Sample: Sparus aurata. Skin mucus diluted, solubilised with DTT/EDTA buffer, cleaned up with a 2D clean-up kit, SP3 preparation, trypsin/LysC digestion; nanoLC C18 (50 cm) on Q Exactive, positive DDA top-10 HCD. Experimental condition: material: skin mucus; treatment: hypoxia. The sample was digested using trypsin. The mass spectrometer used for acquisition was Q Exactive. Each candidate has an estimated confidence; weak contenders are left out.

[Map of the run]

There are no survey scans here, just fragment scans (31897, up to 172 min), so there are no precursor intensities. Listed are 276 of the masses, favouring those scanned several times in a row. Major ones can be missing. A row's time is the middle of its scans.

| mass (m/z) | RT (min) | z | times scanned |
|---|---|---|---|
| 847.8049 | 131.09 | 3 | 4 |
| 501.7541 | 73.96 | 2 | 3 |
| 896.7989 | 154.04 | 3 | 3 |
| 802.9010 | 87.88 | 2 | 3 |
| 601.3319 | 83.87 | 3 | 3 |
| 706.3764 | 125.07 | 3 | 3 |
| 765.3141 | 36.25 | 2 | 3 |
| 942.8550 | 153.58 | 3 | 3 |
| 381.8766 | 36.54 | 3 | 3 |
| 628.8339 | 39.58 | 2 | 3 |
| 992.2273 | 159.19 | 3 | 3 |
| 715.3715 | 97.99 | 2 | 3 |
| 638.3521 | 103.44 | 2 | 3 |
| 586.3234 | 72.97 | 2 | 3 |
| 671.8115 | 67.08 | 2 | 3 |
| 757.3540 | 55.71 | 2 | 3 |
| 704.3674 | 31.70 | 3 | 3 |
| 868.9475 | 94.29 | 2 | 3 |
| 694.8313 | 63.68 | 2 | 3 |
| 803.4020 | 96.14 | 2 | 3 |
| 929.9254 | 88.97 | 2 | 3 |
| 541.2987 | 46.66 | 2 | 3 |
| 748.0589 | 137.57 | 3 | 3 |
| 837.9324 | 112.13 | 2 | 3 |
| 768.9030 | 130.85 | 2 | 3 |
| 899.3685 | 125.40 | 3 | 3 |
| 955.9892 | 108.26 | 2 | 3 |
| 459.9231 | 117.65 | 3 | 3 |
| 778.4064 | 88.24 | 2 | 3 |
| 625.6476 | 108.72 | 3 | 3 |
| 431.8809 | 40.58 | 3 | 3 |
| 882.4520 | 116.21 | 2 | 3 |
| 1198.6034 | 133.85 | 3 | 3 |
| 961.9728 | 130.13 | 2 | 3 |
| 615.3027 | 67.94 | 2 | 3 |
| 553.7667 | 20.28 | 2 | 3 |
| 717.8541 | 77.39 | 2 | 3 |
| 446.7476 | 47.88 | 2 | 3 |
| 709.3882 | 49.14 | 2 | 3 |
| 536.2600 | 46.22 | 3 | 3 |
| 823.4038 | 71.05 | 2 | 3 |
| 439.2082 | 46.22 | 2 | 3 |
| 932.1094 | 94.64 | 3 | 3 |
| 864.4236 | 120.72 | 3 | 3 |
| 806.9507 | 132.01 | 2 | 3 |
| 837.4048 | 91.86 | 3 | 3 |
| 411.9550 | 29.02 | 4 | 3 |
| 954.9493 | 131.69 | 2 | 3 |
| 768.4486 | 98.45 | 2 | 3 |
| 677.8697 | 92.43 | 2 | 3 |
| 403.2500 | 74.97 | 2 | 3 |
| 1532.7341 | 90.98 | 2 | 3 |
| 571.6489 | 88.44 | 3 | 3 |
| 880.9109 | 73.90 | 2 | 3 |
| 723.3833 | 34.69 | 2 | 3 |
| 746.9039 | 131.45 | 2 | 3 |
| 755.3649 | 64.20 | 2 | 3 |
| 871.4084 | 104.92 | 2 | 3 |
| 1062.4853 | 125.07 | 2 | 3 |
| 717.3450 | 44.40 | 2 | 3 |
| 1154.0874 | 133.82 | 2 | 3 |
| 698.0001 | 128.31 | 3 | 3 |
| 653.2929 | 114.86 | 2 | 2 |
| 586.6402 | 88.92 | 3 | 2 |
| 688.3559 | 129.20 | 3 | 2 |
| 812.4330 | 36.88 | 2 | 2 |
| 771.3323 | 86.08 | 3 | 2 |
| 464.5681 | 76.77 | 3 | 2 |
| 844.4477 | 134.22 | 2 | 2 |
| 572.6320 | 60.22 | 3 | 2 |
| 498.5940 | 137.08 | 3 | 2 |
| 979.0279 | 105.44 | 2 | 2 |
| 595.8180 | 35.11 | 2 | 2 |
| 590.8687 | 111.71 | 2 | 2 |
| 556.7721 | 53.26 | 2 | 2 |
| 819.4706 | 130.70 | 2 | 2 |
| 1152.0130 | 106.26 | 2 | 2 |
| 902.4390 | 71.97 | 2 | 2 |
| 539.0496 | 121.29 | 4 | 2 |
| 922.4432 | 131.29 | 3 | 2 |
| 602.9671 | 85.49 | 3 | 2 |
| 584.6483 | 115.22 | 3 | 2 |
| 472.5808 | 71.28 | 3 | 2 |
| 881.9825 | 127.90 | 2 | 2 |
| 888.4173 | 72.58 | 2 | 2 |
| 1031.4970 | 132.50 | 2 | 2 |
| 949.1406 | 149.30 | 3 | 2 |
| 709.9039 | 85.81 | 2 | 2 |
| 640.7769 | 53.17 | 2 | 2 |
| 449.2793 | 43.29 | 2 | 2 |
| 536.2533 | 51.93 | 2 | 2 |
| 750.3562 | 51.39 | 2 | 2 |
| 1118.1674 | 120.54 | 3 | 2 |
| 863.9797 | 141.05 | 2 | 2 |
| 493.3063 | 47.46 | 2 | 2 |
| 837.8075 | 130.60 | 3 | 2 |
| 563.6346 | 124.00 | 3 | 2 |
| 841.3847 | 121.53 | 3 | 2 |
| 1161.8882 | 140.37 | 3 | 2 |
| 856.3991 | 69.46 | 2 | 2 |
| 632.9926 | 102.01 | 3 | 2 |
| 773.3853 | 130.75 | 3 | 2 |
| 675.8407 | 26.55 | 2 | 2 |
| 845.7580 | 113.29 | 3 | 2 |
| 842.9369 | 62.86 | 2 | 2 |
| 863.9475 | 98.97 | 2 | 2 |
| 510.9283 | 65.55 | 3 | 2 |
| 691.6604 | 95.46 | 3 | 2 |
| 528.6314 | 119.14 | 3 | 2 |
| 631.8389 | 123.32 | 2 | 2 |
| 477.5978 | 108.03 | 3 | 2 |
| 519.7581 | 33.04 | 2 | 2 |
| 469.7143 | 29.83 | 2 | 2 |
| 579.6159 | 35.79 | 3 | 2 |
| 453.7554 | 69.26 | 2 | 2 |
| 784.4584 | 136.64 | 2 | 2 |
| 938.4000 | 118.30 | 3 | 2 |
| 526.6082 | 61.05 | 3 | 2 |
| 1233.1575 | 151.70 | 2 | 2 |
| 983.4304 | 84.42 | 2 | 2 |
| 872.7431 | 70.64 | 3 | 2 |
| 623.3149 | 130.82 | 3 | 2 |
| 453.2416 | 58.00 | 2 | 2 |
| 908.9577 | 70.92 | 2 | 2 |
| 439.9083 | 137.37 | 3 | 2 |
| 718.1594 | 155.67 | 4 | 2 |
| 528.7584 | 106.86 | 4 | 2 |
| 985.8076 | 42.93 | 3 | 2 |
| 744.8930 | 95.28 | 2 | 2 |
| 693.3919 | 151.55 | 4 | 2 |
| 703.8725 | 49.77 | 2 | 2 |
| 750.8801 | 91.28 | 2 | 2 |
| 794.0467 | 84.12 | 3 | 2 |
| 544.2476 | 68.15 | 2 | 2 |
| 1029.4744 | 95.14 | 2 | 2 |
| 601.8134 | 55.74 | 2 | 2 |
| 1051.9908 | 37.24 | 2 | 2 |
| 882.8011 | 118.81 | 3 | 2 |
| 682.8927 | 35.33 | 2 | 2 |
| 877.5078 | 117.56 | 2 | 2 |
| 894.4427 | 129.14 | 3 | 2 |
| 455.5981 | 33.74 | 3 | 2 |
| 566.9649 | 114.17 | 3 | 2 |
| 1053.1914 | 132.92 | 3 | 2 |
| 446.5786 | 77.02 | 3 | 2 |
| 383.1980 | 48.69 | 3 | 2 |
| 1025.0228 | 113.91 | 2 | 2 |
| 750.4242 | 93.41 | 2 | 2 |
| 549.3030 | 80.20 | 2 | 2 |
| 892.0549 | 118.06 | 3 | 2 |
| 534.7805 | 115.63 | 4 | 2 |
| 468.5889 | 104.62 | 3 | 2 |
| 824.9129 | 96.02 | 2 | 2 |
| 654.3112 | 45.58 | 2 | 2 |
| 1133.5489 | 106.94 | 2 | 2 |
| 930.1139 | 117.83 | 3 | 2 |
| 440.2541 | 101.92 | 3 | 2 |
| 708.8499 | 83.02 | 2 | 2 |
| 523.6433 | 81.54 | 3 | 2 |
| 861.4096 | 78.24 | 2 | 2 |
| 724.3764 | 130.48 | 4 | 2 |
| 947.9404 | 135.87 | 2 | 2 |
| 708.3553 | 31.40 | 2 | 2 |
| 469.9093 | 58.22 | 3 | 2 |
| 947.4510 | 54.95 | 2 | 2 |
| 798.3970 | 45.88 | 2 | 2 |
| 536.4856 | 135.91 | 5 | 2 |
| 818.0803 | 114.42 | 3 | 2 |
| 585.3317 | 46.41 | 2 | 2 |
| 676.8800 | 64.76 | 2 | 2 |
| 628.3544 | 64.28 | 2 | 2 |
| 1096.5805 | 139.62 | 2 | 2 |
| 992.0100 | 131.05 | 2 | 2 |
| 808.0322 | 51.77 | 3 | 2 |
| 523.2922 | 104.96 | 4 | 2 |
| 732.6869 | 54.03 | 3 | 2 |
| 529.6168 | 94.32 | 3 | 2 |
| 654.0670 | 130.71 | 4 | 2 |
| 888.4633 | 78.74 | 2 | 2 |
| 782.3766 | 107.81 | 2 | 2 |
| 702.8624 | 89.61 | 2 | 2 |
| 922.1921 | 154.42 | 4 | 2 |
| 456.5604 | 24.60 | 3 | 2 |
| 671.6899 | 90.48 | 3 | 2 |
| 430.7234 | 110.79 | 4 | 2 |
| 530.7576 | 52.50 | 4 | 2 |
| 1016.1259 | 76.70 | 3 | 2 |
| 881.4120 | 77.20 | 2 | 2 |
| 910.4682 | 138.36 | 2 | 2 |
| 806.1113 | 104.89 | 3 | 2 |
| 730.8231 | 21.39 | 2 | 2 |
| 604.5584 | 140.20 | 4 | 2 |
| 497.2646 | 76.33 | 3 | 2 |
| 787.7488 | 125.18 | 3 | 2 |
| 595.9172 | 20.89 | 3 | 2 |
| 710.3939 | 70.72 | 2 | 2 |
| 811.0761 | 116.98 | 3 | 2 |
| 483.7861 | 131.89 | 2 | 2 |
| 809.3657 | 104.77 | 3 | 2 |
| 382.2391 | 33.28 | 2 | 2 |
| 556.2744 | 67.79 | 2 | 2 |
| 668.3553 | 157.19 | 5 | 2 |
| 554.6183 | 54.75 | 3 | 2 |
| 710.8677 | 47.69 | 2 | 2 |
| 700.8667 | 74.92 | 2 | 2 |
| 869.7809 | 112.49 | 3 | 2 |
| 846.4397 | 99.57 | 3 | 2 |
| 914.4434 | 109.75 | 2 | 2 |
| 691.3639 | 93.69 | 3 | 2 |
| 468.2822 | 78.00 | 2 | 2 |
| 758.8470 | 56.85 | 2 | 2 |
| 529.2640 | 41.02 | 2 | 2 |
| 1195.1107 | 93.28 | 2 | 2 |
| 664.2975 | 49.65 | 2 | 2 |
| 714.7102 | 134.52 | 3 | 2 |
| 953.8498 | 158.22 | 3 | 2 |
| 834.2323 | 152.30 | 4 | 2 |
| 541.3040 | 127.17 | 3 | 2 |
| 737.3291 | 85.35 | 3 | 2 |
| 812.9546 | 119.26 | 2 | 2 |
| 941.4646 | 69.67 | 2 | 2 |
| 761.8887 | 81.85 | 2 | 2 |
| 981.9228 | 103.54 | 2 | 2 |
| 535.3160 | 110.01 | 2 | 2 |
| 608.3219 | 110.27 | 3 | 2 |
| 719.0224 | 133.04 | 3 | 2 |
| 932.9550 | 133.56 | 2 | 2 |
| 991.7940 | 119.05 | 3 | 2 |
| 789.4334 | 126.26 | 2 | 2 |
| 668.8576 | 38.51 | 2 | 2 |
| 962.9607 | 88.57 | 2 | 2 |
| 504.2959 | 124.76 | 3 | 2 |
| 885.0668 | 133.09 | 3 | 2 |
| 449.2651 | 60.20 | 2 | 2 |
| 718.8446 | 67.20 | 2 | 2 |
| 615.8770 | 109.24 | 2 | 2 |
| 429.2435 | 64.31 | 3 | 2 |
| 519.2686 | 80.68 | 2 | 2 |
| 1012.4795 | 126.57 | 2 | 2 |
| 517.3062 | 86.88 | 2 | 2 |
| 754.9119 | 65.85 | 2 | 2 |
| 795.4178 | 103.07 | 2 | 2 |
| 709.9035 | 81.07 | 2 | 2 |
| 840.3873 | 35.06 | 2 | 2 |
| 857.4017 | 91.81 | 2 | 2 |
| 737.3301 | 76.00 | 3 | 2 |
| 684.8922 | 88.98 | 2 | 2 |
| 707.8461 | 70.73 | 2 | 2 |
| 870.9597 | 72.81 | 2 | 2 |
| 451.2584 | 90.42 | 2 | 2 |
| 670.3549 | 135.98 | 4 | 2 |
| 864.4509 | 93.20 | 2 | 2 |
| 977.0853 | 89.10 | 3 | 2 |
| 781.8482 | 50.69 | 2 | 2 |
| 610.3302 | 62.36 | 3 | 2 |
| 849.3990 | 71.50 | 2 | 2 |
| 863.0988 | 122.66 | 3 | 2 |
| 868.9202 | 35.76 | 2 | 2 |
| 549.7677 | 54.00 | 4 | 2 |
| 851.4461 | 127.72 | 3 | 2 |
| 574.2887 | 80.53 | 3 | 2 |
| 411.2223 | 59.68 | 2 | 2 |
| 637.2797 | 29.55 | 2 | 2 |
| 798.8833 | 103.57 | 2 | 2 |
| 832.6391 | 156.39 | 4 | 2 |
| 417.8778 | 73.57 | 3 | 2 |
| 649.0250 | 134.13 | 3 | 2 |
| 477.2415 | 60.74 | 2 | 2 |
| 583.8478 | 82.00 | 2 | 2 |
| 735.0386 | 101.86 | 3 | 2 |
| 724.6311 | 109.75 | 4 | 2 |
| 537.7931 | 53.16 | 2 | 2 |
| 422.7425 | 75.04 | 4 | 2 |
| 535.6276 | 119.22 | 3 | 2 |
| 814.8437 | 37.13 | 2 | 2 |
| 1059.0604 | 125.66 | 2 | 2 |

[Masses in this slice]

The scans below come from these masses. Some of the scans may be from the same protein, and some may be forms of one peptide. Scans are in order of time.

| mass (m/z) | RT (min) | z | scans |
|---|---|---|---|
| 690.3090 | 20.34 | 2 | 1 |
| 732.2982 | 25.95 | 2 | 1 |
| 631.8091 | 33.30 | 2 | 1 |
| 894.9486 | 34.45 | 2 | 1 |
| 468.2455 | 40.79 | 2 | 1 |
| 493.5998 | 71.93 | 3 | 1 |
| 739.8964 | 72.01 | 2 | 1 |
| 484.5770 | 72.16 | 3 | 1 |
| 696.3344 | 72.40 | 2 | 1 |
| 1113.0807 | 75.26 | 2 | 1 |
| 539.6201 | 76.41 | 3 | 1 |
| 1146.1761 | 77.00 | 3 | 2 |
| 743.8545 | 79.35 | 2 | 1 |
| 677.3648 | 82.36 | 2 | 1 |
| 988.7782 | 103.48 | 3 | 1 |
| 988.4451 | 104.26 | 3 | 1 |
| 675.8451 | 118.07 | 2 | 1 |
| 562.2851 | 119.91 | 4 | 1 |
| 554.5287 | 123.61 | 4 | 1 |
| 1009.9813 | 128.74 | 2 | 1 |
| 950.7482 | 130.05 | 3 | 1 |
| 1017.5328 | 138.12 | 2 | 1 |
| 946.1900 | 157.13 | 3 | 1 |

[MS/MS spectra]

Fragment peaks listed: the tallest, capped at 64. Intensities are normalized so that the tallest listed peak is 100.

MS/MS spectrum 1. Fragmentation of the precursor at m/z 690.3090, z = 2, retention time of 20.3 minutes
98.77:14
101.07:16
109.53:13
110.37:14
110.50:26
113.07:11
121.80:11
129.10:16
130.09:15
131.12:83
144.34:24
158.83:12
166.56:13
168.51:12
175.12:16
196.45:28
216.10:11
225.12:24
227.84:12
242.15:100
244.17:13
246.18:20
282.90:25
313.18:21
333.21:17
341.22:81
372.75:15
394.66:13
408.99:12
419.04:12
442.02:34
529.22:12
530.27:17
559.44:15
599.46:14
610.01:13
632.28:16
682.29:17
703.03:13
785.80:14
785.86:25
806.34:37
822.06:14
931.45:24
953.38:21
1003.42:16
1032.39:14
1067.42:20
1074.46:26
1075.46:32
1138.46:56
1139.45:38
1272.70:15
Fragment matches: 246.18 y2+ +VK, 333.21 y3+ +S, 806.34 y7+, 953.38 y8+ +M(ox), 1067.42 y9+ +N, 1138.46 y10+ +A, 242.15 b2+ +LQ, 313.18 b3+ +A, 129.10 y1-H2O+, 130.09 y1-NH3+, 1074.46 y10-CH4SO+, 225.12 b2-NH3+, 101.07 immonium Q, 1075.46 y10-CH4SO+ isotope
Shortlist:
1. LQANM(ox)DQDDSVK, firm, 99%
Source protein: Conserved oligomeric Golgi complex subunit 3 (COG3, A0A671TR37)

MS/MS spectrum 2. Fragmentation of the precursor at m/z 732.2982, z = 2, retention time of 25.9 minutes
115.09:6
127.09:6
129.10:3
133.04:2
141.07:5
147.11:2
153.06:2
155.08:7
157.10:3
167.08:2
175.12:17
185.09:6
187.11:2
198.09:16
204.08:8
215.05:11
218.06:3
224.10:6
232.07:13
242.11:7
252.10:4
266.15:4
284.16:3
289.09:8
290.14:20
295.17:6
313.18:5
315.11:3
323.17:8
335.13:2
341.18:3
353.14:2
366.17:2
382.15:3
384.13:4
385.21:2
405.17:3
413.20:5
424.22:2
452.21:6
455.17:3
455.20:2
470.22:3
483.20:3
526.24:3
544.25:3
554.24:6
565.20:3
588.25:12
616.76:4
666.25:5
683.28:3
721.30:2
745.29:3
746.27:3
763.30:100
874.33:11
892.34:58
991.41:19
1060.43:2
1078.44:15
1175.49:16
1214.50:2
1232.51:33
Fragment matches: 175.12 y1+ +R, 290.14 y2+ +D, 405.17 y3+ +D, 565.20 y4+ +C(cam), 666.25 y5+ +T, 763.30 y6+ +P, 382.15 y6++, 892.34 y7+ +E, 991.41 y8+ +V, 1078.44 y9+ +S, 1175.49 y10+ +P, 588.25 y10++, 1232.51 y11+ +G, 616.76 y11++, 232.07 b2+ +AC(cam), 289.09 b3+ +G, 745.29 y6-H2O+, 746.27 y6-NH3+, 874.33 y7-H2O+, 1060.43 y9-H2O+, 1214.50 y11-H2O+, 455.17 b5-H2O+, 554.24 b6-H2O+, 683.28 b7-H2O+, 204.08 a2+, 127.09 internal GP-CO, 155.08 internal GP, 157.10 internal PS-CO, 167.08 internal PS-H2O, 185.09 internal PS, 187.11 internal SV, 218.06 internal C(cam)G, 224.10 internal GPS-H2O, 242.11 internal GPS, 266.15 internal PSV-H2O, 284.16 internal PSV, 315.11 internal C(cam)GP, 341.18 internal GPSV, 413.20 internal PSVE, 133.04 immonium C(cam)
Shortlist:
1. AC(cam)GPSVEPTC(cam)DDR, firm, 99%
Source protein: Uncharacterized protein (A0A671UBK6)

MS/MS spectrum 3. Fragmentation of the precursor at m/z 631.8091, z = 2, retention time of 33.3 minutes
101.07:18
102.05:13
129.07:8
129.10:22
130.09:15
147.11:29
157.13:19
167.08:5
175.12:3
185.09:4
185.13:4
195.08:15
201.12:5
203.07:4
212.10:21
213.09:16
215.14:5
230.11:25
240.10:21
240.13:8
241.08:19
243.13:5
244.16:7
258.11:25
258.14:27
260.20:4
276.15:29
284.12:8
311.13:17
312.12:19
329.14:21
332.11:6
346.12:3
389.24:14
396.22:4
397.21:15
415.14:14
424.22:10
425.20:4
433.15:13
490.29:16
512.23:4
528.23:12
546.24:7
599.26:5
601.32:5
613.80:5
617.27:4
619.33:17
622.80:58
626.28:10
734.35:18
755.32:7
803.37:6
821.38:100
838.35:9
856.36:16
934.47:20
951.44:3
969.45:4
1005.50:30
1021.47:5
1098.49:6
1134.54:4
Fragment matches: 147.11 y1+ +K, 276.15 y2+ +E, 389.24 y3+ +I, 490.29 y4+ +T, 619.33 y5+ +E, 734.35 y6+ +D, 821.38 y7+ +S, 934.47 y8+ +I, 1005.50 y9+ +A, 1134.54 y10+ +E, 258.11 b2+ +QE, 329.14 b3+ +A, 129.10 y1-H2O+, 130.09 y1-NH3+, 258.14 y2-H2O+, 601.32 y5-H2O+, 803.37 y7-H2O+, 240.10 b2-H2O+, 241.08 b2-NH3+, 311.13 b3-H2O+, 312.12 b3-NH3+, 424.22 b4-H2O+, 425.20 b4-NH3+, 512.23 b5-NH3+, 626.28 b6-H2O+, 755.32 b7-H2O+, 856.36 b8-H2O+, 969.45 b9-H2O+, 1098.49 b10-H2O+, 101.07 a1+, 230.11 a2+, 622.80 precursor-H2O++, 157.13 internal AI-CO, 185.13 internal AI, 201.12 internal IS, 203.07 internal SD, 215.14 internal TI, 243.13 internal IE, 332.11 internal SDE, 346.12 internal DET, 433.15 internal SDET, 102.05 immonium E
Shortlist:
1. QEAISDETIEK, firm, 99%
Source protein: Insulin-degrading enzyme (IDE, A0A671UB15)

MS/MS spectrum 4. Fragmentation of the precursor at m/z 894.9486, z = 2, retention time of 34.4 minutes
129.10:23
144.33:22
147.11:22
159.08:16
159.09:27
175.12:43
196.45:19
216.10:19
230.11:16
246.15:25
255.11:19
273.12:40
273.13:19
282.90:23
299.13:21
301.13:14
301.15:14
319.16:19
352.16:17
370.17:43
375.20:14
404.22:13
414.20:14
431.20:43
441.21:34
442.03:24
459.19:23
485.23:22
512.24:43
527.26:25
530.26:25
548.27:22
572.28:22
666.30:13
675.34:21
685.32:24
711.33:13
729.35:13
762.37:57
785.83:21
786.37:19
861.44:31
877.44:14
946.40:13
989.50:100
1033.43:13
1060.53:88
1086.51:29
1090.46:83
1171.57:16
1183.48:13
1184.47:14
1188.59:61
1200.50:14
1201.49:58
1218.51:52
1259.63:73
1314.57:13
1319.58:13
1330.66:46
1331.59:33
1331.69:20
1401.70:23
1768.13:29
Fragment matches: 175.12 y1+ +R, 246.15 y2+ +A, 375.20 y3+ +E, 675.34 y7+, 762.37 y8+ +S, 861.44 y9+ +V, 989.50 y11+ +GA, 1060.53 y12+ +A, 1188.59 y13+ +Q, 1259.63 y14+ +A, 1330.66 y15+ +A, 1401.70 y16+ +A, 159.08 b2+ +AS, 216.10 b3+ +G, 530.26 b7+, 729.35 b9+ +AQ, 1171.57 y13-NH3+, 299.13 b4-H2O+, 370.17 b5-H2O+, 441.21 b6-H2O+, 512.24 b7-H2O+, 711.33 b9-H2O+, 230.11 internal GTA, 301.15 internal GTAA
Shortlist:
1. ASGTAAAAQAGAVSSGGVEAR, firm, 99%
Source protein: Regulator of G protein signaling 14a (rgs14b, A0A671WL90)
Another precursor seems to contribute: ASNWLQGSC(cam)THTQGDK (2+, m/z 895.40): 147.11 y1+, 273.12 b3+, 319.16 y3+, 459.19 b4+, 548.27 y5+, 572.28 b5+, 685.32 y6+, 786.37 y7+, 946.40 y8+, 1033.43 y9+, 1090.46 y10+, 1218.51 y11+, 1331.59 y12+

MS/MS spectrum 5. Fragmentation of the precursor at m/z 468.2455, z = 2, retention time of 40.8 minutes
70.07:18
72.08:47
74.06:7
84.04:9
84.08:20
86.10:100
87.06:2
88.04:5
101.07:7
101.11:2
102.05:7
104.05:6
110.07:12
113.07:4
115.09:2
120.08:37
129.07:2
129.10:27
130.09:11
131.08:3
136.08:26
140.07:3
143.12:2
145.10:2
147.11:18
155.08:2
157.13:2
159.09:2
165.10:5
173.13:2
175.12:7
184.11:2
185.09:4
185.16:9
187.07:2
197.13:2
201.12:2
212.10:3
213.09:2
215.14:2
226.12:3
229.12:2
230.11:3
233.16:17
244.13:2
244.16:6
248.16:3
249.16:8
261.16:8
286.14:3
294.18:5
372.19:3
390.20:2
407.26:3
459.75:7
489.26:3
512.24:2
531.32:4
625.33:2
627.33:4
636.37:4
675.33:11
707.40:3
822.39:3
Fragment matches: 147.11 y1+ +K, 390.20 y3+ +EN, 489.26 y4+ +V, 822.39 y7+ +FGE, 261.16 b2+ +LF, 675.33 b6+, 129.10 y1-H2O+, 130.09 y1-NH3+, 244.13 y2-NH3+, 372.19 y3-H2O+, 233.16 a2+, 187.07 internal GE, 201.12 internal EV-CO, 229.12 internal EV, 286.14 internal GEV, 72.08 immonium V, 84.04 immonium E-H2O, 84.08 immonium K-NH3, 86.10 immonium L/I, 87.06 immonium N, 101.11 immonium K, 102.05 immonium E, 120.08 immonium F
Shortlist:
1. LFGEVENK, firm, 99%
Source protein: Insulin-degrading enzyme (IDE, A0A671UB15)

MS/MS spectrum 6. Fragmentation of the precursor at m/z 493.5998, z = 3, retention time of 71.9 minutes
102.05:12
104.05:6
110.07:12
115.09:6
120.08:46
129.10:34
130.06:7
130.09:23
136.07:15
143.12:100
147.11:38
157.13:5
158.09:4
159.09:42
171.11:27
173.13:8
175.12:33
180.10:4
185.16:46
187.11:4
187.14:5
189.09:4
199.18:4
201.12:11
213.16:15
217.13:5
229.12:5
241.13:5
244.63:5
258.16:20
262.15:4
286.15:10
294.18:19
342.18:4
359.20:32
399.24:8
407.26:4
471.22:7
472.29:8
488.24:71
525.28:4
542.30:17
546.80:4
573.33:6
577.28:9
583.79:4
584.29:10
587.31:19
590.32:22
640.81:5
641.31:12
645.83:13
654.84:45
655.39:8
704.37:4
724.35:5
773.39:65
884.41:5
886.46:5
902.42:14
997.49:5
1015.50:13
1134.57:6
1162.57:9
Fragment matches: 147.11 y1+ +K, 294.18 y2+ +F, 407.26 y3+ +L, 546.80 y9++, 590.32 y10++ +S, 654.84 y11++ +E, 704.37 y12++ +V, 171.11 b2+ +AV, 129.10 y1-H2O+, 130.09 y1-NH3+, 645.83 y11-H2O++, 143.12 a2+, 102.05 immonium E, 120.08 immonium F
Shortlist:
1. AVESSALREELFK, firm, 99%
Source protein: Transcription elongation regulator 1 (TCERG1, A0A671VSI0)
Another precursor seems to contribute: LVWVPSER (2+, m/z 493.28): 175.12 y1+, 213.16 b2+, 399.24 b3+, 488.24 y4+, 587.31 y5+, 773.39 y6+

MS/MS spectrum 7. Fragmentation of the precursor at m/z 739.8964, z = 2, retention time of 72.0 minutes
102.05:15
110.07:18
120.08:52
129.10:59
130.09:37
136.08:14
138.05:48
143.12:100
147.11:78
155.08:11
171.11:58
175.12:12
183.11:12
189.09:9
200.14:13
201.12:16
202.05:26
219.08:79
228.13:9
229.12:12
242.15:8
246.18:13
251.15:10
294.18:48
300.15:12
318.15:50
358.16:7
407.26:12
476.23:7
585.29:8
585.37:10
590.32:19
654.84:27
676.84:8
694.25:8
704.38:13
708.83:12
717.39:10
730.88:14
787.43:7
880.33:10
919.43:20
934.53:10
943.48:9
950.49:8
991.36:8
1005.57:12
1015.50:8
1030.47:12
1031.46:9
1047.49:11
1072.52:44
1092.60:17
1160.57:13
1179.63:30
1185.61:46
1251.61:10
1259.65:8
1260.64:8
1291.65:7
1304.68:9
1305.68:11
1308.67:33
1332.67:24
The same neutral mass as scan 6, at another charge and at about the same time. Shared peaks include scan 6's b2+, y1+, y2+, y3+, y10++, y11++ and y12++.
Fragment matches: 147.11 y1+ +K, 294.18 y2+ +F, 407.26 y3+ +L, 934.53 y7+, 1005.57 y8+ +A, 1092.60 y9+ +S, 1179.63 y10+ +S, 590.32 y10++, 1308.67 y11+ +E, 654.84 y11++, 704.38 y12++ +V, 171.11 b2+ +AV, 300.15 b3+ +E, 943.48 b9+, 1072.52 b10+ +E, 1185.61 b11+ +L, 1332.67 b12+ +F, 129.10 y1-H2O+, 130.09 y1-NH3+, 1291.65 y11-NH3+, 143.12 a2+, 1304.68 a12+, 730.88 precursor-H2O++, 201.12 internal VE-CO, 229.12 internal VE, 102.05 immonium E, 120.08 immonium F, 1305.68 a12+ isotope
Shortlist:
1. AVESSALREELFK, firm, 99%
Source protein: Transcription elongation regulator 1 (TCERG1, A0A671VSI0)

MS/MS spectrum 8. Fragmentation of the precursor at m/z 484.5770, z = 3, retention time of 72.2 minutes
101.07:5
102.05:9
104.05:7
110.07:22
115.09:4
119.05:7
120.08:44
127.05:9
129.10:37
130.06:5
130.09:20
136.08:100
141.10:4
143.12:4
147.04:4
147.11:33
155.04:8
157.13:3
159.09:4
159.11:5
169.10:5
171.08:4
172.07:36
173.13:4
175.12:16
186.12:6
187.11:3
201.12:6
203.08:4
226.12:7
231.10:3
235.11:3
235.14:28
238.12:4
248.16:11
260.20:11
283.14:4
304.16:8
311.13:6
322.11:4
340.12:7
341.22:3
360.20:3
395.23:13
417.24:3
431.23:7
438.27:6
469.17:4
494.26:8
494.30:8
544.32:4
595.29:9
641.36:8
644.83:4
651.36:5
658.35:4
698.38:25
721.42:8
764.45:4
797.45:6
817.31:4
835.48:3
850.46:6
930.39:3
Fragment matches: 147.11 y1+ +K, 260.20 y2+ +L, 721.42 y7+, 850.46 y8+ +E, 494.26 y9++ +H, 595.29 y11++ +SD, 644.83 y12++ +V, 129.10 y1-H2O+, 130.09 y1-NH3+, 235.14 a2+, 159.11 internal VS-CO, 169.10 internal VS-H2O, 187.11 internal VS, 235.11 internal FS, 322.11 internal SDH-H2O, 340.12 internal SDH, 469.17 internal SDHE, 102.05 immonium E, 110.07 immonium H, 120.08 immonium F, 136.08 immonium Y
Shortlist:
1. YVSDHEGFSGILK, firm, 99%
Source protein: Pseudouridylate synthase 7 homolog (PUS7, A0A671YT09)

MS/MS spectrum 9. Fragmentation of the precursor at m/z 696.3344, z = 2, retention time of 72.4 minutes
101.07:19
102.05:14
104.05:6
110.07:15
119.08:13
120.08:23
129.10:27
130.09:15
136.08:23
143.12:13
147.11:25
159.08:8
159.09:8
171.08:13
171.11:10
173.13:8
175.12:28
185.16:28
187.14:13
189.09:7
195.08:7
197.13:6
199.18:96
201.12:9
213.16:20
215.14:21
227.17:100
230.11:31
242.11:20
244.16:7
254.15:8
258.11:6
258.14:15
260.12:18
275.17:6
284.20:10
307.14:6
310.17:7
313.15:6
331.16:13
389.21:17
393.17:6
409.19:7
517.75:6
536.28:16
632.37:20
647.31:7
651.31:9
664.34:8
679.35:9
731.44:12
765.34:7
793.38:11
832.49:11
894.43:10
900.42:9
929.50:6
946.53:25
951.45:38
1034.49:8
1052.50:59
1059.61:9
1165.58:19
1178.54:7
Fragment matches: 147.11 y1+ +K, 307.14 y2+ +C(cam), 900.42 y7+, 230.11 b2+ +TQ, 393.17 b3+ +Y, 129.10 y1-H2O+, 130.09 y1-NH3+, 101.07 immonium Q, 136.08 immonium Y
Shortlist:
1. TQYVGPYYIC(cam)K, good, 90%
Source protein: Zinc finger CCCH-type containing 7A (ZC3H7A, A0A671UE65)
Another precursor seems to contribute: TSAALNTVGTVISR (2+, m/z 695.39): 175.12 y1+, 189.09 b2+, 260.12 b3+, 331.16 b4+, 632.37 y6+, 731.44 y7+, 832.49 y8+, 946.53 y9+, 1059.61 y10+

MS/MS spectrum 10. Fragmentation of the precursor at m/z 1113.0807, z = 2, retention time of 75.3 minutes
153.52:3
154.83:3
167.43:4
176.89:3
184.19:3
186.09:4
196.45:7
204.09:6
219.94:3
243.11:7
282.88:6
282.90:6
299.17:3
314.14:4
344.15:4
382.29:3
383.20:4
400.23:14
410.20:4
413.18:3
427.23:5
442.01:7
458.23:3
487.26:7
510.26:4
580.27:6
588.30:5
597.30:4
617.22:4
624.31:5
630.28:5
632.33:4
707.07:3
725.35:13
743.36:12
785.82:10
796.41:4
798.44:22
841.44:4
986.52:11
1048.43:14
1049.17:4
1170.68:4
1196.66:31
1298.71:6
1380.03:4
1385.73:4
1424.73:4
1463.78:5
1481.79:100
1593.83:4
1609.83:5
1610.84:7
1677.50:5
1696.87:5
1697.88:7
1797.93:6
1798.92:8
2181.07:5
Fragment matches: 400.23 y3+ +PQR, 487.26 y4+ +S, 588.30 y5+ +T, 798.44 y7+ +PL, 986.52 y9+ +ST, 1196.66 y11+ +PL, 1481.79 y14+ +PST, 1696.87 y16+ +SQ, 1797.93 y17+ +T, 299.17 b4+, 427.23 b5+ +Q, 743.36 b8+ +TSQ, 383.20 y3-NH3+, 1463.78 y14-H2O+, 410.20 b5-NH3+, 510.26 b6-H2O+, 597.30 b7-H2O+, 725.35 b8-H2O+, 186.09 internal GQ, 243.11 internal GGQ, 314.14 internal AGGQ, 344.15 internal GGQT, 1697.88 y16+ isotope, 1798.92 y17+ isotope
Shortlist:
1. LAGGQTSQPSTPLSTPLTSPQR with an M+1 precursor, firm, 99%
Source protein: Ubiquitin conjugation factor E4 B (UBE4B, A0A671V0X1)

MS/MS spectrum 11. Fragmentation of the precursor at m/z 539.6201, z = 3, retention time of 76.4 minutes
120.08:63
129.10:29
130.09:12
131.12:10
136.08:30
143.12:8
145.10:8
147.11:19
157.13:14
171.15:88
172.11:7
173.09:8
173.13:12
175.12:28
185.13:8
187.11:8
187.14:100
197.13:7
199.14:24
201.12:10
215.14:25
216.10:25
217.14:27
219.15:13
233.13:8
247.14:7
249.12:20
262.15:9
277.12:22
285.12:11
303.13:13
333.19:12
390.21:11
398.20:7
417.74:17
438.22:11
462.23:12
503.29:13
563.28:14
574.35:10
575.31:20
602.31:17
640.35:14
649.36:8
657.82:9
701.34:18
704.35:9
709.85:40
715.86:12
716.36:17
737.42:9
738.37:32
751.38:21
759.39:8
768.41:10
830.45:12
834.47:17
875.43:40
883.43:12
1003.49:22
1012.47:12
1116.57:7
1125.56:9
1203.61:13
Fragment matches: 175.12 y1+ +R, 333.19 y3+ +SA, 462.23 y4+ +E, 575.31 y5+ +L, 738.37 y6+ +Y, 875.43 y7+ +H, 438.22 y7++, 1003.49 y8+ +Q, 1116.57 y9+ +L, 1203.61 y10+ +S, 602.31 y10++, 709.85 y12++ +SQ, 759.39 y13++ +V, 199.14 b2+ +VV, 657.82 y11-NH3++, 701.34 y12-NH3++, 171.15 a2+, 285.12 internal SQS-H2O, 303.13 internal SQS, 136.08 immonium Y
Shortlist:
1. VVSQSLQHYLESAR, firm, 99%
Source protein: Ubiquitin conjugation factor E4 B (UBE4B, A0A671V0X1)

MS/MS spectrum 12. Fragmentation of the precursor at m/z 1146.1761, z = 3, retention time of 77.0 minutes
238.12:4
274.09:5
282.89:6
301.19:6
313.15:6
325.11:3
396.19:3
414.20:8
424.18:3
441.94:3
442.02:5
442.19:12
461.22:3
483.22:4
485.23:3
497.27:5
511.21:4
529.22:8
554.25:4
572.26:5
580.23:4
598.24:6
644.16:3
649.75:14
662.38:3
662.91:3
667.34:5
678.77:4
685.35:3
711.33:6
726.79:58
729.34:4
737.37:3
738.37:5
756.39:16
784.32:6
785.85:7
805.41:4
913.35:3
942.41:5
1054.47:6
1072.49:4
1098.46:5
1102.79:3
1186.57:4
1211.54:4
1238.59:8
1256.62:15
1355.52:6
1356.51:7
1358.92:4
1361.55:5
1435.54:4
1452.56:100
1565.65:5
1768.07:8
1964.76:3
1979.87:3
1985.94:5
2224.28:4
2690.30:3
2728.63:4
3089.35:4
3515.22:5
Fragment matches: 301.19 y3+ +GPK, 461.22 y4+ +C(cam), 784.32 y6+ +C(cam)Y, 913.35 y7+ +E, 649.75 y10++ +PC(cam)Q, 1355.52 y11+ +G, 1452.56 y12+ +P, 726.79 y12++, 1565.65 y13+ +I, 497.27 b6+, 685.35 b8+ +TS, 756.39 b9+ +A, 1256.62 b15+, 1435.54 y12-NH3+, 667.34 b8-H2O+, 738.37 b9-H2O+, 1238.59 b15-H2O+, 313.15 internal APSG, 414.20 internal PSGAT, 442.19 internal PSAGE, 529.22 internal PSAGES, 1356.51 y11+ isotope
Shortlist:
1. LAPSGATSAPSGTSAPSAGESSIPGPC(cam)QEC(cam)YC(cam)GPK, good, 90%
Source protein: Uncharacterized protein (A0A671UBK6)

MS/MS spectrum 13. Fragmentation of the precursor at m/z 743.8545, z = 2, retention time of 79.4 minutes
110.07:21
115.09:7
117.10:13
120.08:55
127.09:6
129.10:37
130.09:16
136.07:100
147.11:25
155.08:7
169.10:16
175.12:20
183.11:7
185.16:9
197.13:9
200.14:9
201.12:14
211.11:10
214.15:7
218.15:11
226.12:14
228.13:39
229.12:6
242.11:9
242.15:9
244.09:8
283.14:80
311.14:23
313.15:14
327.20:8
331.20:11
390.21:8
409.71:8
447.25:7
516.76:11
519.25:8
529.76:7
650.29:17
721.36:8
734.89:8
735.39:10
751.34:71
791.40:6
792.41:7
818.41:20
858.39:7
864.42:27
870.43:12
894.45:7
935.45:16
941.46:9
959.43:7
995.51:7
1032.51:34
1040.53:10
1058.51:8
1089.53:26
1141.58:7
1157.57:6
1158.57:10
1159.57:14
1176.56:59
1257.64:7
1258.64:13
Fragment matches: 175.12 y1+ +R, 390.21 y3+ +NT, 519.25 y4+ +E, 650.29 y5+ +M, 751.34 y6+ +T, 864.42 y7+ +I, 935.45 y8+ +A, 1032.51 y9+ +P, 516.76 y9++, 1089.53 y10+ +G, 1176.56 y11+ +S, 311.14 b2+ +YF, 283.14 a2+, 127.09 internal GP-CO, 155.08 internal GP, 169.10 internal PA, 226.12 internal GPA, 242.11 internal SGP, 244.09 internal EN, 313.15 internal SGPA, 120.08 immonium F, 136.07 immonium Y
Shortlist:
1. YFSGPAITMENTR, firm, 99%
Source protein: Ubiquitin conjugation factor E4 B (UBE4B, A0A671V0X1)

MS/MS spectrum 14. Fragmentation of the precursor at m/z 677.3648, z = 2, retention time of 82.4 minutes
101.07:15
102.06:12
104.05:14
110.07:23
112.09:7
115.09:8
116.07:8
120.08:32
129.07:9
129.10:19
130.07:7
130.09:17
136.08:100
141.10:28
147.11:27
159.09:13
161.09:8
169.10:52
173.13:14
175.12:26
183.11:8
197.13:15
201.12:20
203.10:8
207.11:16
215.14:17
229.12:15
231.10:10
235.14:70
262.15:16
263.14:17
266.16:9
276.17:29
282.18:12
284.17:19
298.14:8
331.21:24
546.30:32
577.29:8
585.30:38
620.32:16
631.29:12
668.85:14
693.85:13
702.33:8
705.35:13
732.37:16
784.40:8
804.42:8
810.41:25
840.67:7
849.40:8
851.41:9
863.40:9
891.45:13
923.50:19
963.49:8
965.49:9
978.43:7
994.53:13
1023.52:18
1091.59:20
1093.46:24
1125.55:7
Fragment matches: 147.11 y1+ +K, 284.17 y2+ +H, 810.41 y6+, 923.50 y7+ +I, 994.53 y8+ +A, 1091.59 y9+ +P, 546.30 y9++, 263.14 b2+ +YV, 129.10 y1-H2O+, 130.09 y1-NH3+, 266.16 y2-H2O+, 235.14 a2+, 668.85 precursor-NH3++, 282.18 internal PAI, 110.07 immonium H, 136.08 immonium Y
Shortlist:
1. YVPAISYYIHK, firm, 99%
Source protein: Probable serine carboxypeptidase CPVL (CPVL, A0A671UP64)
Another precursor seems to contribute: YVDDMFPPDTR (2+, m/z 678.30): 175.12 y1+, 276.17 y2+, 585.30 y5+, 732.37 y6+, 863.40 y7+, 978.43 y8+, 1093.46 y9+

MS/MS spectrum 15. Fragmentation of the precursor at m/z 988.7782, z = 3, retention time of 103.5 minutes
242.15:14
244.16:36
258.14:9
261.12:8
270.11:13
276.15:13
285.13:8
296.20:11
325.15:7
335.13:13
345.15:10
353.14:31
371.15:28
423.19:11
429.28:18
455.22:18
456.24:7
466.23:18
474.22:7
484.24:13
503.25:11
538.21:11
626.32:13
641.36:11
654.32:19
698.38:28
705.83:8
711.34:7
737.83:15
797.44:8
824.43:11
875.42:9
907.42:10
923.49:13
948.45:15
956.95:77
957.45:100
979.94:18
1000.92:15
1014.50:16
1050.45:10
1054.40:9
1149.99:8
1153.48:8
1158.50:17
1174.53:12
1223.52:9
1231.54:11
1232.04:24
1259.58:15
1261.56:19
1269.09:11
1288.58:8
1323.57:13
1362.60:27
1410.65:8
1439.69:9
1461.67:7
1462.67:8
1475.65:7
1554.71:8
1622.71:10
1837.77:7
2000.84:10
Fragment matches: 244.16 y2+ +PK, 429.28 y4+ +GK, 641.36 y6+ +PD, 698.38 y7+ +G, 797.44 y8+ +V, 1014.50 y10+ +GC(cam), 1174.53 y11+ +C(cam), 1261.56 y12+ +S, 1362.60 y13+ +T, 1461.67 y14+ +V, 1837.77 y17+ +DTC(cam), 2000.84 y18+ +Y, 1000.92 y18++, 1050.45 y19++ +V, 1158.50 y21++ +N(deam)T, 1232.04 y22++ +F, 1288.58 y23++ +L, 1149.99 y21-NH3++, 1223.52 y22-NH3++, 270.11 b3-H2O+, 371.15 b4-H2O+, 484.24 b5-H2O+, 1462.67 y14+ isotope
Shortlist:
1. EGTTLFN(deam)TVYDTC(cam)VTSC(cam)GC(cam)VGPDGKPK, fair, 70%
2. EGTTLFNTVYDTC(cam)VTSC(cam)GC(cam)VGPDGKPK with an M+1 precursor, speculative, 25%
Deamidation and a 13C precursor both add about 1 Da.
Source protein: Uncharacterized protein (A0A671UBK6)

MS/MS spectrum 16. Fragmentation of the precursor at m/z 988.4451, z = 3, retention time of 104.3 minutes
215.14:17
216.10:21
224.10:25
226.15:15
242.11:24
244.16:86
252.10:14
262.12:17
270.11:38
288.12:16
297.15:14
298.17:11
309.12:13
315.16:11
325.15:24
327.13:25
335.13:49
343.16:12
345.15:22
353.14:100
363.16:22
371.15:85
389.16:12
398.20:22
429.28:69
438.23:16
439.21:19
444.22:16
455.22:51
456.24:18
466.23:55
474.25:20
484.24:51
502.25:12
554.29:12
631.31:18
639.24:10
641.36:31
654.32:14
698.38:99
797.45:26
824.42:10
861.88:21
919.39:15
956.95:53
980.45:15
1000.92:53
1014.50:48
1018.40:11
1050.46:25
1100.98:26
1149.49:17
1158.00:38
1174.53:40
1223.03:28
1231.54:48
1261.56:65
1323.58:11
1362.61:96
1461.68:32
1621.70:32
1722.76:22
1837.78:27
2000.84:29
Fragment matches: 244.16 y2+ +PK, 429.28 y4+ +GK, 641.36 y6+ +PD, 698.38 y7+ +G, 797.45 y8+ +V, 1014.50 y10+ +GC(cam), 1174.53 y11+ +C(cam), 1261.56 y12+ +S, 1362.61 y13+ +T, 1461.68 y14+ +V, 1621.70 y15+ +C(cam), 1722.76 y16+ +T, 861.88 y16++, 1837.78 y17+ +D, 919.39 y17++, 2000.84 y18+ +Y, 1000.92 y18++, 1050.46 y19++ +V, 1100.98 y20++ +T, 1158.00 y21++ +N, 1231.54 y22++ +F, 288.12 b3+ +EGT, 389.16 b4+ +T, 502.25 b5+ +L, 226.15 y2-H2O+, 1149.49 y21-NH3++, 1223.03 y22-NH3++, 270.11 b3-H2O+, 371.15 b4-H2O+, 484.24 b5-H2O+, 631.31 b6-H2O+, 474.25 a5+, 215.14 internal TL, 216.10 internal NT, 262.12 internal FN, 297.15 internal NTV-H2O, 315.16 internal NTV, 327.13 internal GPDG, 345.15 internal FNT-H2O, 363.16 internal FNT, 398.20 internal PDGK
Shortlist:
1. EGTTLFNTVYDTC(cam)VTSC(cam)GC(cam)VGPDGKPK, firm, 99%
Source protein: Uncharacterized protein (A0A671UBK6)

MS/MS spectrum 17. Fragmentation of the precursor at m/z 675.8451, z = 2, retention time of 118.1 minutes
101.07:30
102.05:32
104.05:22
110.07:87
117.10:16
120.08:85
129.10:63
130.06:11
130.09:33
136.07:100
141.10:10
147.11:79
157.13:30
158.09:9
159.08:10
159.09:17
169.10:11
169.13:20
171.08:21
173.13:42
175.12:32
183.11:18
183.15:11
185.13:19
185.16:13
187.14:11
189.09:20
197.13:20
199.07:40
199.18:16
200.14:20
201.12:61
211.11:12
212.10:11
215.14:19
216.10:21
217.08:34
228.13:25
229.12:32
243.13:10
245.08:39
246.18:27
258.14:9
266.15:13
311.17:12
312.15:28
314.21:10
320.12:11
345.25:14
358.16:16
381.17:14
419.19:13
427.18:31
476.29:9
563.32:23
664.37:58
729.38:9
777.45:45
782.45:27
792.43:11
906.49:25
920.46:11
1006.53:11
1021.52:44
Fragment matches: 147.11 y1+ +K, 246.18 y2+ +V, 345.25 y3+ +V, 476.29 y4+ +M, 563.32 y5+ +S, 664.37 y6+ +T, 777.45 y7+ +L, 906.49 y8+ +E, 1021.52 y9+ +D, 217.08 b2+ +ES, 129.10 y1-H2O+, 130.09 y1-NH3+, 199.07 b2-H2O+, 312.15 b3-H2O+, 427.18 b4-H2O+, 102.05 a1+, 189.09 a2+, 320.12 internal TSM, 358.16 internal LDE, 419.19 internal TSMV, 104.05 immonium M
Shortlist:
1. ESLDELTSMVVK, firm, 99%
Source protein: Insulin-degrading enzyme (IDE, A0A671UB15)

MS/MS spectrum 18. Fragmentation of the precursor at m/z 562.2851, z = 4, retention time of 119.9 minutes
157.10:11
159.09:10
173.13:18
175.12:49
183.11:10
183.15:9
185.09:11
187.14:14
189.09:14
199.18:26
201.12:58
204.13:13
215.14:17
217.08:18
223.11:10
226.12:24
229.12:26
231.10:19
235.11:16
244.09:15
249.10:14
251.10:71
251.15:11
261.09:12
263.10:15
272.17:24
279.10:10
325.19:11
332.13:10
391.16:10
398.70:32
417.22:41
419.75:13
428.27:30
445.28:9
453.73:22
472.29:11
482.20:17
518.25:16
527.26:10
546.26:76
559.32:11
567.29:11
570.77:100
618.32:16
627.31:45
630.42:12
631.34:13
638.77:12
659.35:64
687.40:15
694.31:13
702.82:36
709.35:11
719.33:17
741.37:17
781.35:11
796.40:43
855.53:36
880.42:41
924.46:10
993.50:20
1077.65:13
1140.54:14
Fragment matches: 175.12 y1+ +R, 417.22 y4+ +GGQ, 546.26 y5+ +E, 659.35 y6+ +I, 796.40 y7+ +H, 398.70 y7++, 924.46 y8+ +Q, 527.26 y9++ +E, 1140.54 y10+ +S, 570.77 y10++, 627.31 y11++ +L, 741.37 y13++ +DL, 618.32 b5+, 880.42 b7+ +FD, 993.50 b8+ +L, 453.73 y8-H2O++, 518.25 y9-H2O++, 173.13 internal LS-CO, 183.11 internal LS-H2O, 189.09 internal SE-CO, 201.12 internal LS, 217.08 internal SE, 229.12 internal DL, 235.11 internal DF-CO, 244.09 internal QD, 251.15 internal HI, 263.10 internal DF, 391.16 internal QDF, 482.20 internal SEQH
Shortlist:
1. VKQDFFDLLSEQHIEGGQR, firm, 99%
Source protein: Transcription elongation regulator 1 (TCERG1, A0A671VSI0)

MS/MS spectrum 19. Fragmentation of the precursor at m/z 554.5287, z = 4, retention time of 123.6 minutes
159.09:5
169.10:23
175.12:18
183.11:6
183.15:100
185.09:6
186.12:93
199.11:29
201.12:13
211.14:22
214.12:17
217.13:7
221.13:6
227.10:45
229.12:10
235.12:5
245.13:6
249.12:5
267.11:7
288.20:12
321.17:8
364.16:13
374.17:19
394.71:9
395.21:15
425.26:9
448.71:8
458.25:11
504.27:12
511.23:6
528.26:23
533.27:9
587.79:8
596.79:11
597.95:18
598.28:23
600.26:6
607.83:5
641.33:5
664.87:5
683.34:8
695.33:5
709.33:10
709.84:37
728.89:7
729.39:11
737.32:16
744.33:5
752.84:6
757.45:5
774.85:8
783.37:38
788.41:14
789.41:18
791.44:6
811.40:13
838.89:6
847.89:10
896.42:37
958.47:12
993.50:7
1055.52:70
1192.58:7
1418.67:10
Fragment matches: 175.12 y1+ +R, 288.20 y2+ +L, 425.26 y3+ +H, 683.34 y5+ +EE, 811.40 y6+ +Q, 958.47 y7+ +F, 1055.52 y8+ +P, 528.26 y8++, 1192.58 y9+ +H, 596.79 y9++, 1418.67 y11+ +PE, 709.84 y11++, 783.37 y12++ +F, 847.89 y13++ +E, 896.42 y14++ +P, 597.95 y14+++, 214.12 b2+ +NV, 587.79 y9-H2O++, 774.85 y12-NH3++, 838.89 y13-H2O++, 504.27 b5-NH3+, 186.12 a2+, 183.15 internal PI-CO, 199.11 internal PE-CO, 211.14 internal PI, 217.13 internal FP-CO, 227.10 internal PE, 235.12 internal HP, 245.13 internal FP, 267.11 internal EH, 364.16 internal PEH, 374.17 internal PEF, 511.23 internal FPEH, 600.26 internal PEFPE, 737.32 internal PEFPEH, 598.28 y14+++ isotope
Shortlist:
1. NVPIPEFPEHPFQEEHLR, firm, 99%
Source protein: Insulin-degrading enzyme (IDE, A0A671UB15)

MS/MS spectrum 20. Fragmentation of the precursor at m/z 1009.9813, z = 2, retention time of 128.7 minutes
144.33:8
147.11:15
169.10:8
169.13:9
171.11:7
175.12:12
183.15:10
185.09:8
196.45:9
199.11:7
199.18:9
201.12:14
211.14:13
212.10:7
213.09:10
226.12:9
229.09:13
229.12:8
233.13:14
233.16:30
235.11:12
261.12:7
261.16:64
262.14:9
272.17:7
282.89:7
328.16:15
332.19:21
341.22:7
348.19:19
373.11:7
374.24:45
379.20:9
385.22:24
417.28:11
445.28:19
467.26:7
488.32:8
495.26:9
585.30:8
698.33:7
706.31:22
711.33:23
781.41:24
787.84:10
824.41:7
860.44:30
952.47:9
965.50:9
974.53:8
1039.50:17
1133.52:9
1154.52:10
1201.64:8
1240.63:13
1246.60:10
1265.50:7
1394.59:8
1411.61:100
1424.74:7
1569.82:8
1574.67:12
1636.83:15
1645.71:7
Fragment matches: 147.11 y1+ +K, 262.14 y2+ +D, 711.33 y6+, 824.41 y7+ +L, 952.47 y9+ +GA, 1039.50 y10+ +S, 1154.52 y11+ +D, 1411.61 y13+ +PC(cam), 706.31 y13++, 1574.67 y14+ +Y, 787.84 y14++, 1645.71 y15+ +A, 261.16 b2+ +LF, 374.24 b3+ +L, 445.28 b4+ +A, 1394.59 y13-NH3+, 233.16 a2+, 417.28 a4+, 201.12 internal LS, 233.13 internal YP-CO, 235.11 internal AY, 261.12 internal YP, 332.19 internal FLA, 348.19 internal LAY, 373.11 internal PC(cam)D, 495.26 internal FLAY
Shortlist:
1. LFLAYPC(cam)DSGALSQSFDK, firm, 99%
Source protein: TBC1 domain family member 15 (TBC1D17, A0A671XIJ7)

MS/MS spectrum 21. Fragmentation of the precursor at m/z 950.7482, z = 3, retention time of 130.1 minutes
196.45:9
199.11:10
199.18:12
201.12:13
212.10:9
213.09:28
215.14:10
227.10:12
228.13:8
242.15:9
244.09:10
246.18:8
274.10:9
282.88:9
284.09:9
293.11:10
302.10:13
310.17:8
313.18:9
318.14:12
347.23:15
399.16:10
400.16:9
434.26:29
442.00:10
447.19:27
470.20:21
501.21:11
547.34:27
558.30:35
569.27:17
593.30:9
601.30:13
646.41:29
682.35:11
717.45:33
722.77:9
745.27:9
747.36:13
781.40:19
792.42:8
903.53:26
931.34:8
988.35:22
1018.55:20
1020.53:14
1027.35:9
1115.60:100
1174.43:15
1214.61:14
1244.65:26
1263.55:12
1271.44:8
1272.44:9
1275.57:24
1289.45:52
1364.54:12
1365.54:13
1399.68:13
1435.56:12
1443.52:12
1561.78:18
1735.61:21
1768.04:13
Fragment matches: 246.18 y2+ +VK, 347.23 y3+ +T, 434.26 y4+ +S, 547.34 y5+ +I, 646.41 y6+ +V, 717.45 y7+ +A, 903.53 y8+ +W, 1018.55 y9+ +D, 1115.60 y10+ +P, 558.30 y10++, 1244.65 y11+ +E, 1561.78 y14+ +PGY, 781.40 y14++, 302.10 b3+ +DGE, 1027.35 b10+, 1174.43 b11+ +F, 1289.45 b12+ +D, 1443.52 b14+ +PG, 1735.61 b16+ +YE, 284.09 b3-H2O+, 1271.44 b12-H2O+, 274.10 a3+, 199.11 internal EP-CO, 201.12 internal IS, 213.09 internal DP, 227.10 internal EP, 244.09 internal GEG, 293.11 internal YE, 318.14 internal PGY, 399.16 internal PDW, 400.16 internal HFD, 447.19 internal PGYE, 470.20 internal PDWA, 501.21 internal DTHF, 569.27 internal PDWAV, 682.35 internal PDWAVI, 1272.44 b12-H2O+ isotope
Shortlist:
1. DGEGGEEDTHFDPGYEPDWAVISTVK, firm, 99%
Source protein: TBC1 domain family member 15 (TBC1D17, A0A671XIJ7)

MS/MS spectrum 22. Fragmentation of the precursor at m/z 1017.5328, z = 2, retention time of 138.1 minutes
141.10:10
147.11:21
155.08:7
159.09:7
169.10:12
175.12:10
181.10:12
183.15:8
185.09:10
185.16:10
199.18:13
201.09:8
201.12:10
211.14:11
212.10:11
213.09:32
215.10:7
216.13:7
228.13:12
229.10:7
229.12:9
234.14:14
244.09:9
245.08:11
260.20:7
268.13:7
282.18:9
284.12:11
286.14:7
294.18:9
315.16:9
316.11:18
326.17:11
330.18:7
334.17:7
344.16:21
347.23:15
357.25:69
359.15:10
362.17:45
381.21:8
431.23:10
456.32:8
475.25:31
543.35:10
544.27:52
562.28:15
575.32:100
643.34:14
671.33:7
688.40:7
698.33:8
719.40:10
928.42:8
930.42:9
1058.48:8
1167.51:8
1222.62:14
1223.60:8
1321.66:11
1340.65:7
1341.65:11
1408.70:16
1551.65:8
Fragment matches: 147.11 y1+ +K, 234.14 y2+ +S, 347.23 y3+ +L, 575.32 y5+ +PM, 688.40 y6+ +I, 1321.66 y12+, 1408.70 y13+ +S, 228.13 b2+ +LN, 315.16 b3+ +S, 216.13 y2-H2O+, 268.13 internal SPT-H2O, 286.14 internal SPT
Shortlist:
1. LNSPTLSVNSEGFIPMLSK, firm, 99%
Source protein: Conserved oligomeric Golgi complex subunit 3 (COG3, A0A671TR37)

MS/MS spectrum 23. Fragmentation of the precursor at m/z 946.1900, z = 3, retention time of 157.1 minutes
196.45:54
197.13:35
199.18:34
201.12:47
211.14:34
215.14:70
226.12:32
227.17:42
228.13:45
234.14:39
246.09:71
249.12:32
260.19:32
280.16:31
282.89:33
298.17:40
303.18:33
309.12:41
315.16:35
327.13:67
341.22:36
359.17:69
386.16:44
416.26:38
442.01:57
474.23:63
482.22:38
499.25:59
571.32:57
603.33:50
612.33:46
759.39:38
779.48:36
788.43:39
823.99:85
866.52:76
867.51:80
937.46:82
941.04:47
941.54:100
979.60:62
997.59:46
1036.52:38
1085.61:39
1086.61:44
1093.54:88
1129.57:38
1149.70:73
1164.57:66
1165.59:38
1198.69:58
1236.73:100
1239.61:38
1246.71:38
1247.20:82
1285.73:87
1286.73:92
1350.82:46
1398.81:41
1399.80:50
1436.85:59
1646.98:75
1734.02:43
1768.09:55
Fragment matches: 303.18 y3+ +GAR, 416.26 y4+ +L, 779.48 y7+ +HLL, 866.52 y8+ +S, 979.60 y9+ +L, 1149.70 y11+ +GI, 1236.73 y12+ +S, 1436.85 y14+ +SI, 1646.98 y16+ +PI, 823.99 y16++, 1734.02 y17+ +S, 867.51 y17++, 941.04 y18++ +F, 997.59 y19++ +L, 1246.71 y24++, 327.13 b3-H2O+, 280.16 internal SPI-H2O, 298.17 internal SPI, 315.16 internal SNL, 341.22 internal NLL, 386.16 internal PSSN, 499.25 internal PSSNL, 612.33 internal PSSNLL, 941.54 y18++ isotope
Shortlist:
1. ESQPSSNLLFSPISISGILSHLLLGAR, firm, 99%
Source protein: Serpin peptidase inhibitor, clade G (C1 inhibitor), member 1 (serping1, A0A671X2S7)

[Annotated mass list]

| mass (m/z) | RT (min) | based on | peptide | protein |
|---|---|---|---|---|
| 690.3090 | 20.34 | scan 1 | LQANM(ox)DQDDSVK | COG3 |
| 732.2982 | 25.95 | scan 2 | AC(cam)GPSVEPTC(cam)DDR | Uncharacterized protein (A0A671UBK6) |
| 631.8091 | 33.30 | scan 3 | QEAISDETIEK | IDE |
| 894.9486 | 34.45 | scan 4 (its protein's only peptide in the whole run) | ASGTAAAAQAGAVSSGGVEAR | rgs14b (rests on one peptide) |
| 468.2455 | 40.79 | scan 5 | LFGEVENK | IDE |
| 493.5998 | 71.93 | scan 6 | AVESSALREELFK | TCERG1 |
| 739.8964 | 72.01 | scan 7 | AVESSALREELFK | TCERG1 |
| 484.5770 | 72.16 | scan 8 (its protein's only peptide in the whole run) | YVSDHEGFSGILK | PUS7 (rests on one peptide) |
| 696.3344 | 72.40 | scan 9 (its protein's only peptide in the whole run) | TQYVGPYYIC(cam)K | ZC3H7A (rests on one peptide) |
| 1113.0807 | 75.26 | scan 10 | LAGGQTSQPSTPLSTPLTSPQR with an M+1 precursor | UBE4B |
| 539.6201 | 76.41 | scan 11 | VVSQSLQHYLESAR | UBE4B |
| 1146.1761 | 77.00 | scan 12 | LAPSGATSAPSGTSAPSAGESSIPGPC(cam)QEC(cam)YC(cam)GPK | Uncharacterized protein (A0A671UBK6) |
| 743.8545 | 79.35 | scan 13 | YFSGPAITMENTR | UBE4B |
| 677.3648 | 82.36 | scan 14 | YVPAISYYIHK | CPVL |
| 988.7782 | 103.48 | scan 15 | EGTTLFN(deam)TVYDTC(cam)VTSC(cam)GC(cam)VGPDGKPK (uncertain) | Uncharacterized protein (A0A671UBK6) |
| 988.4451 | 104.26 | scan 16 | EGTTLFNTVYDTC(cam)VTSC(cam)GC(cam)VGPDGKPK | Uncharacterized protein (A0A671UBK6) |
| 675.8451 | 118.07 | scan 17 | ESLDELTSMVVK | IDE |
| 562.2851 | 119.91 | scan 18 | VKQDFFDLLSEQHIEGGQR | TCERG1 |
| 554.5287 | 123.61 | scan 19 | NVPIPEFPEHPFQEEHLR | IDE |
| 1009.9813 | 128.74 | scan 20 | LFLAYPC(cam)DSGALSQSFDK | TBC1D17 |
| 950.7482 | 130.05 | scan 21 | DGEGGEEDTHFDPGYEPDWAVISTVK | TBC1D17 |
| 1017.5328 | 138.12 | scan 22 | LNSPTLSVNSEGFIPMLSK | COG3 |
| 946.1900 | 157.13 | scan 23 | ESQPSSNLLFSPISISGILSHLLLGAR | serping1 |

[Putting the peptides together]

- Scans 1 and 22: 2 peptides of Conserved oligomeric Golgi complex subunit 3 (COG3, A0A671TR37). These scans cover residues 113-124 and 208-226 of its 825 residues.
- Scans 2, 12, 15 and 16: 3 peptides of Uncharacterized protein (A0A671UBK6). These scans cover residues 422-434, 458-484 and 789-823 of its 1041 residues.
- Scans 3, 5, 17 and 19: 4 peptides of Insulin-degrading enzyme (IDE, A0A671UB15). These scans cover residues 259-296 and 500-510 of its 1017 residues.
- Scans 6, 7 and 18: 2 peptides of Transcription elongation regulator 1 (TCERG1, A0A671VSI0). These scans cover residues 721-739 and 755-767 of its 990 residues.
- Scans 10, 11 and 13: 3 peptides of Ubiquitin conjugation factor E4 B (UBE4B, A0A671V0X1). These scans cover residues 17-38 and 688-714 of its 1380 residues.
- Scans 20 and 21: 2 peptides of TBC1 domain family member 15 (TBC1D17, A0A671XIJ7). These scans cover residues 84-109 and 189-206 of its 644 residues.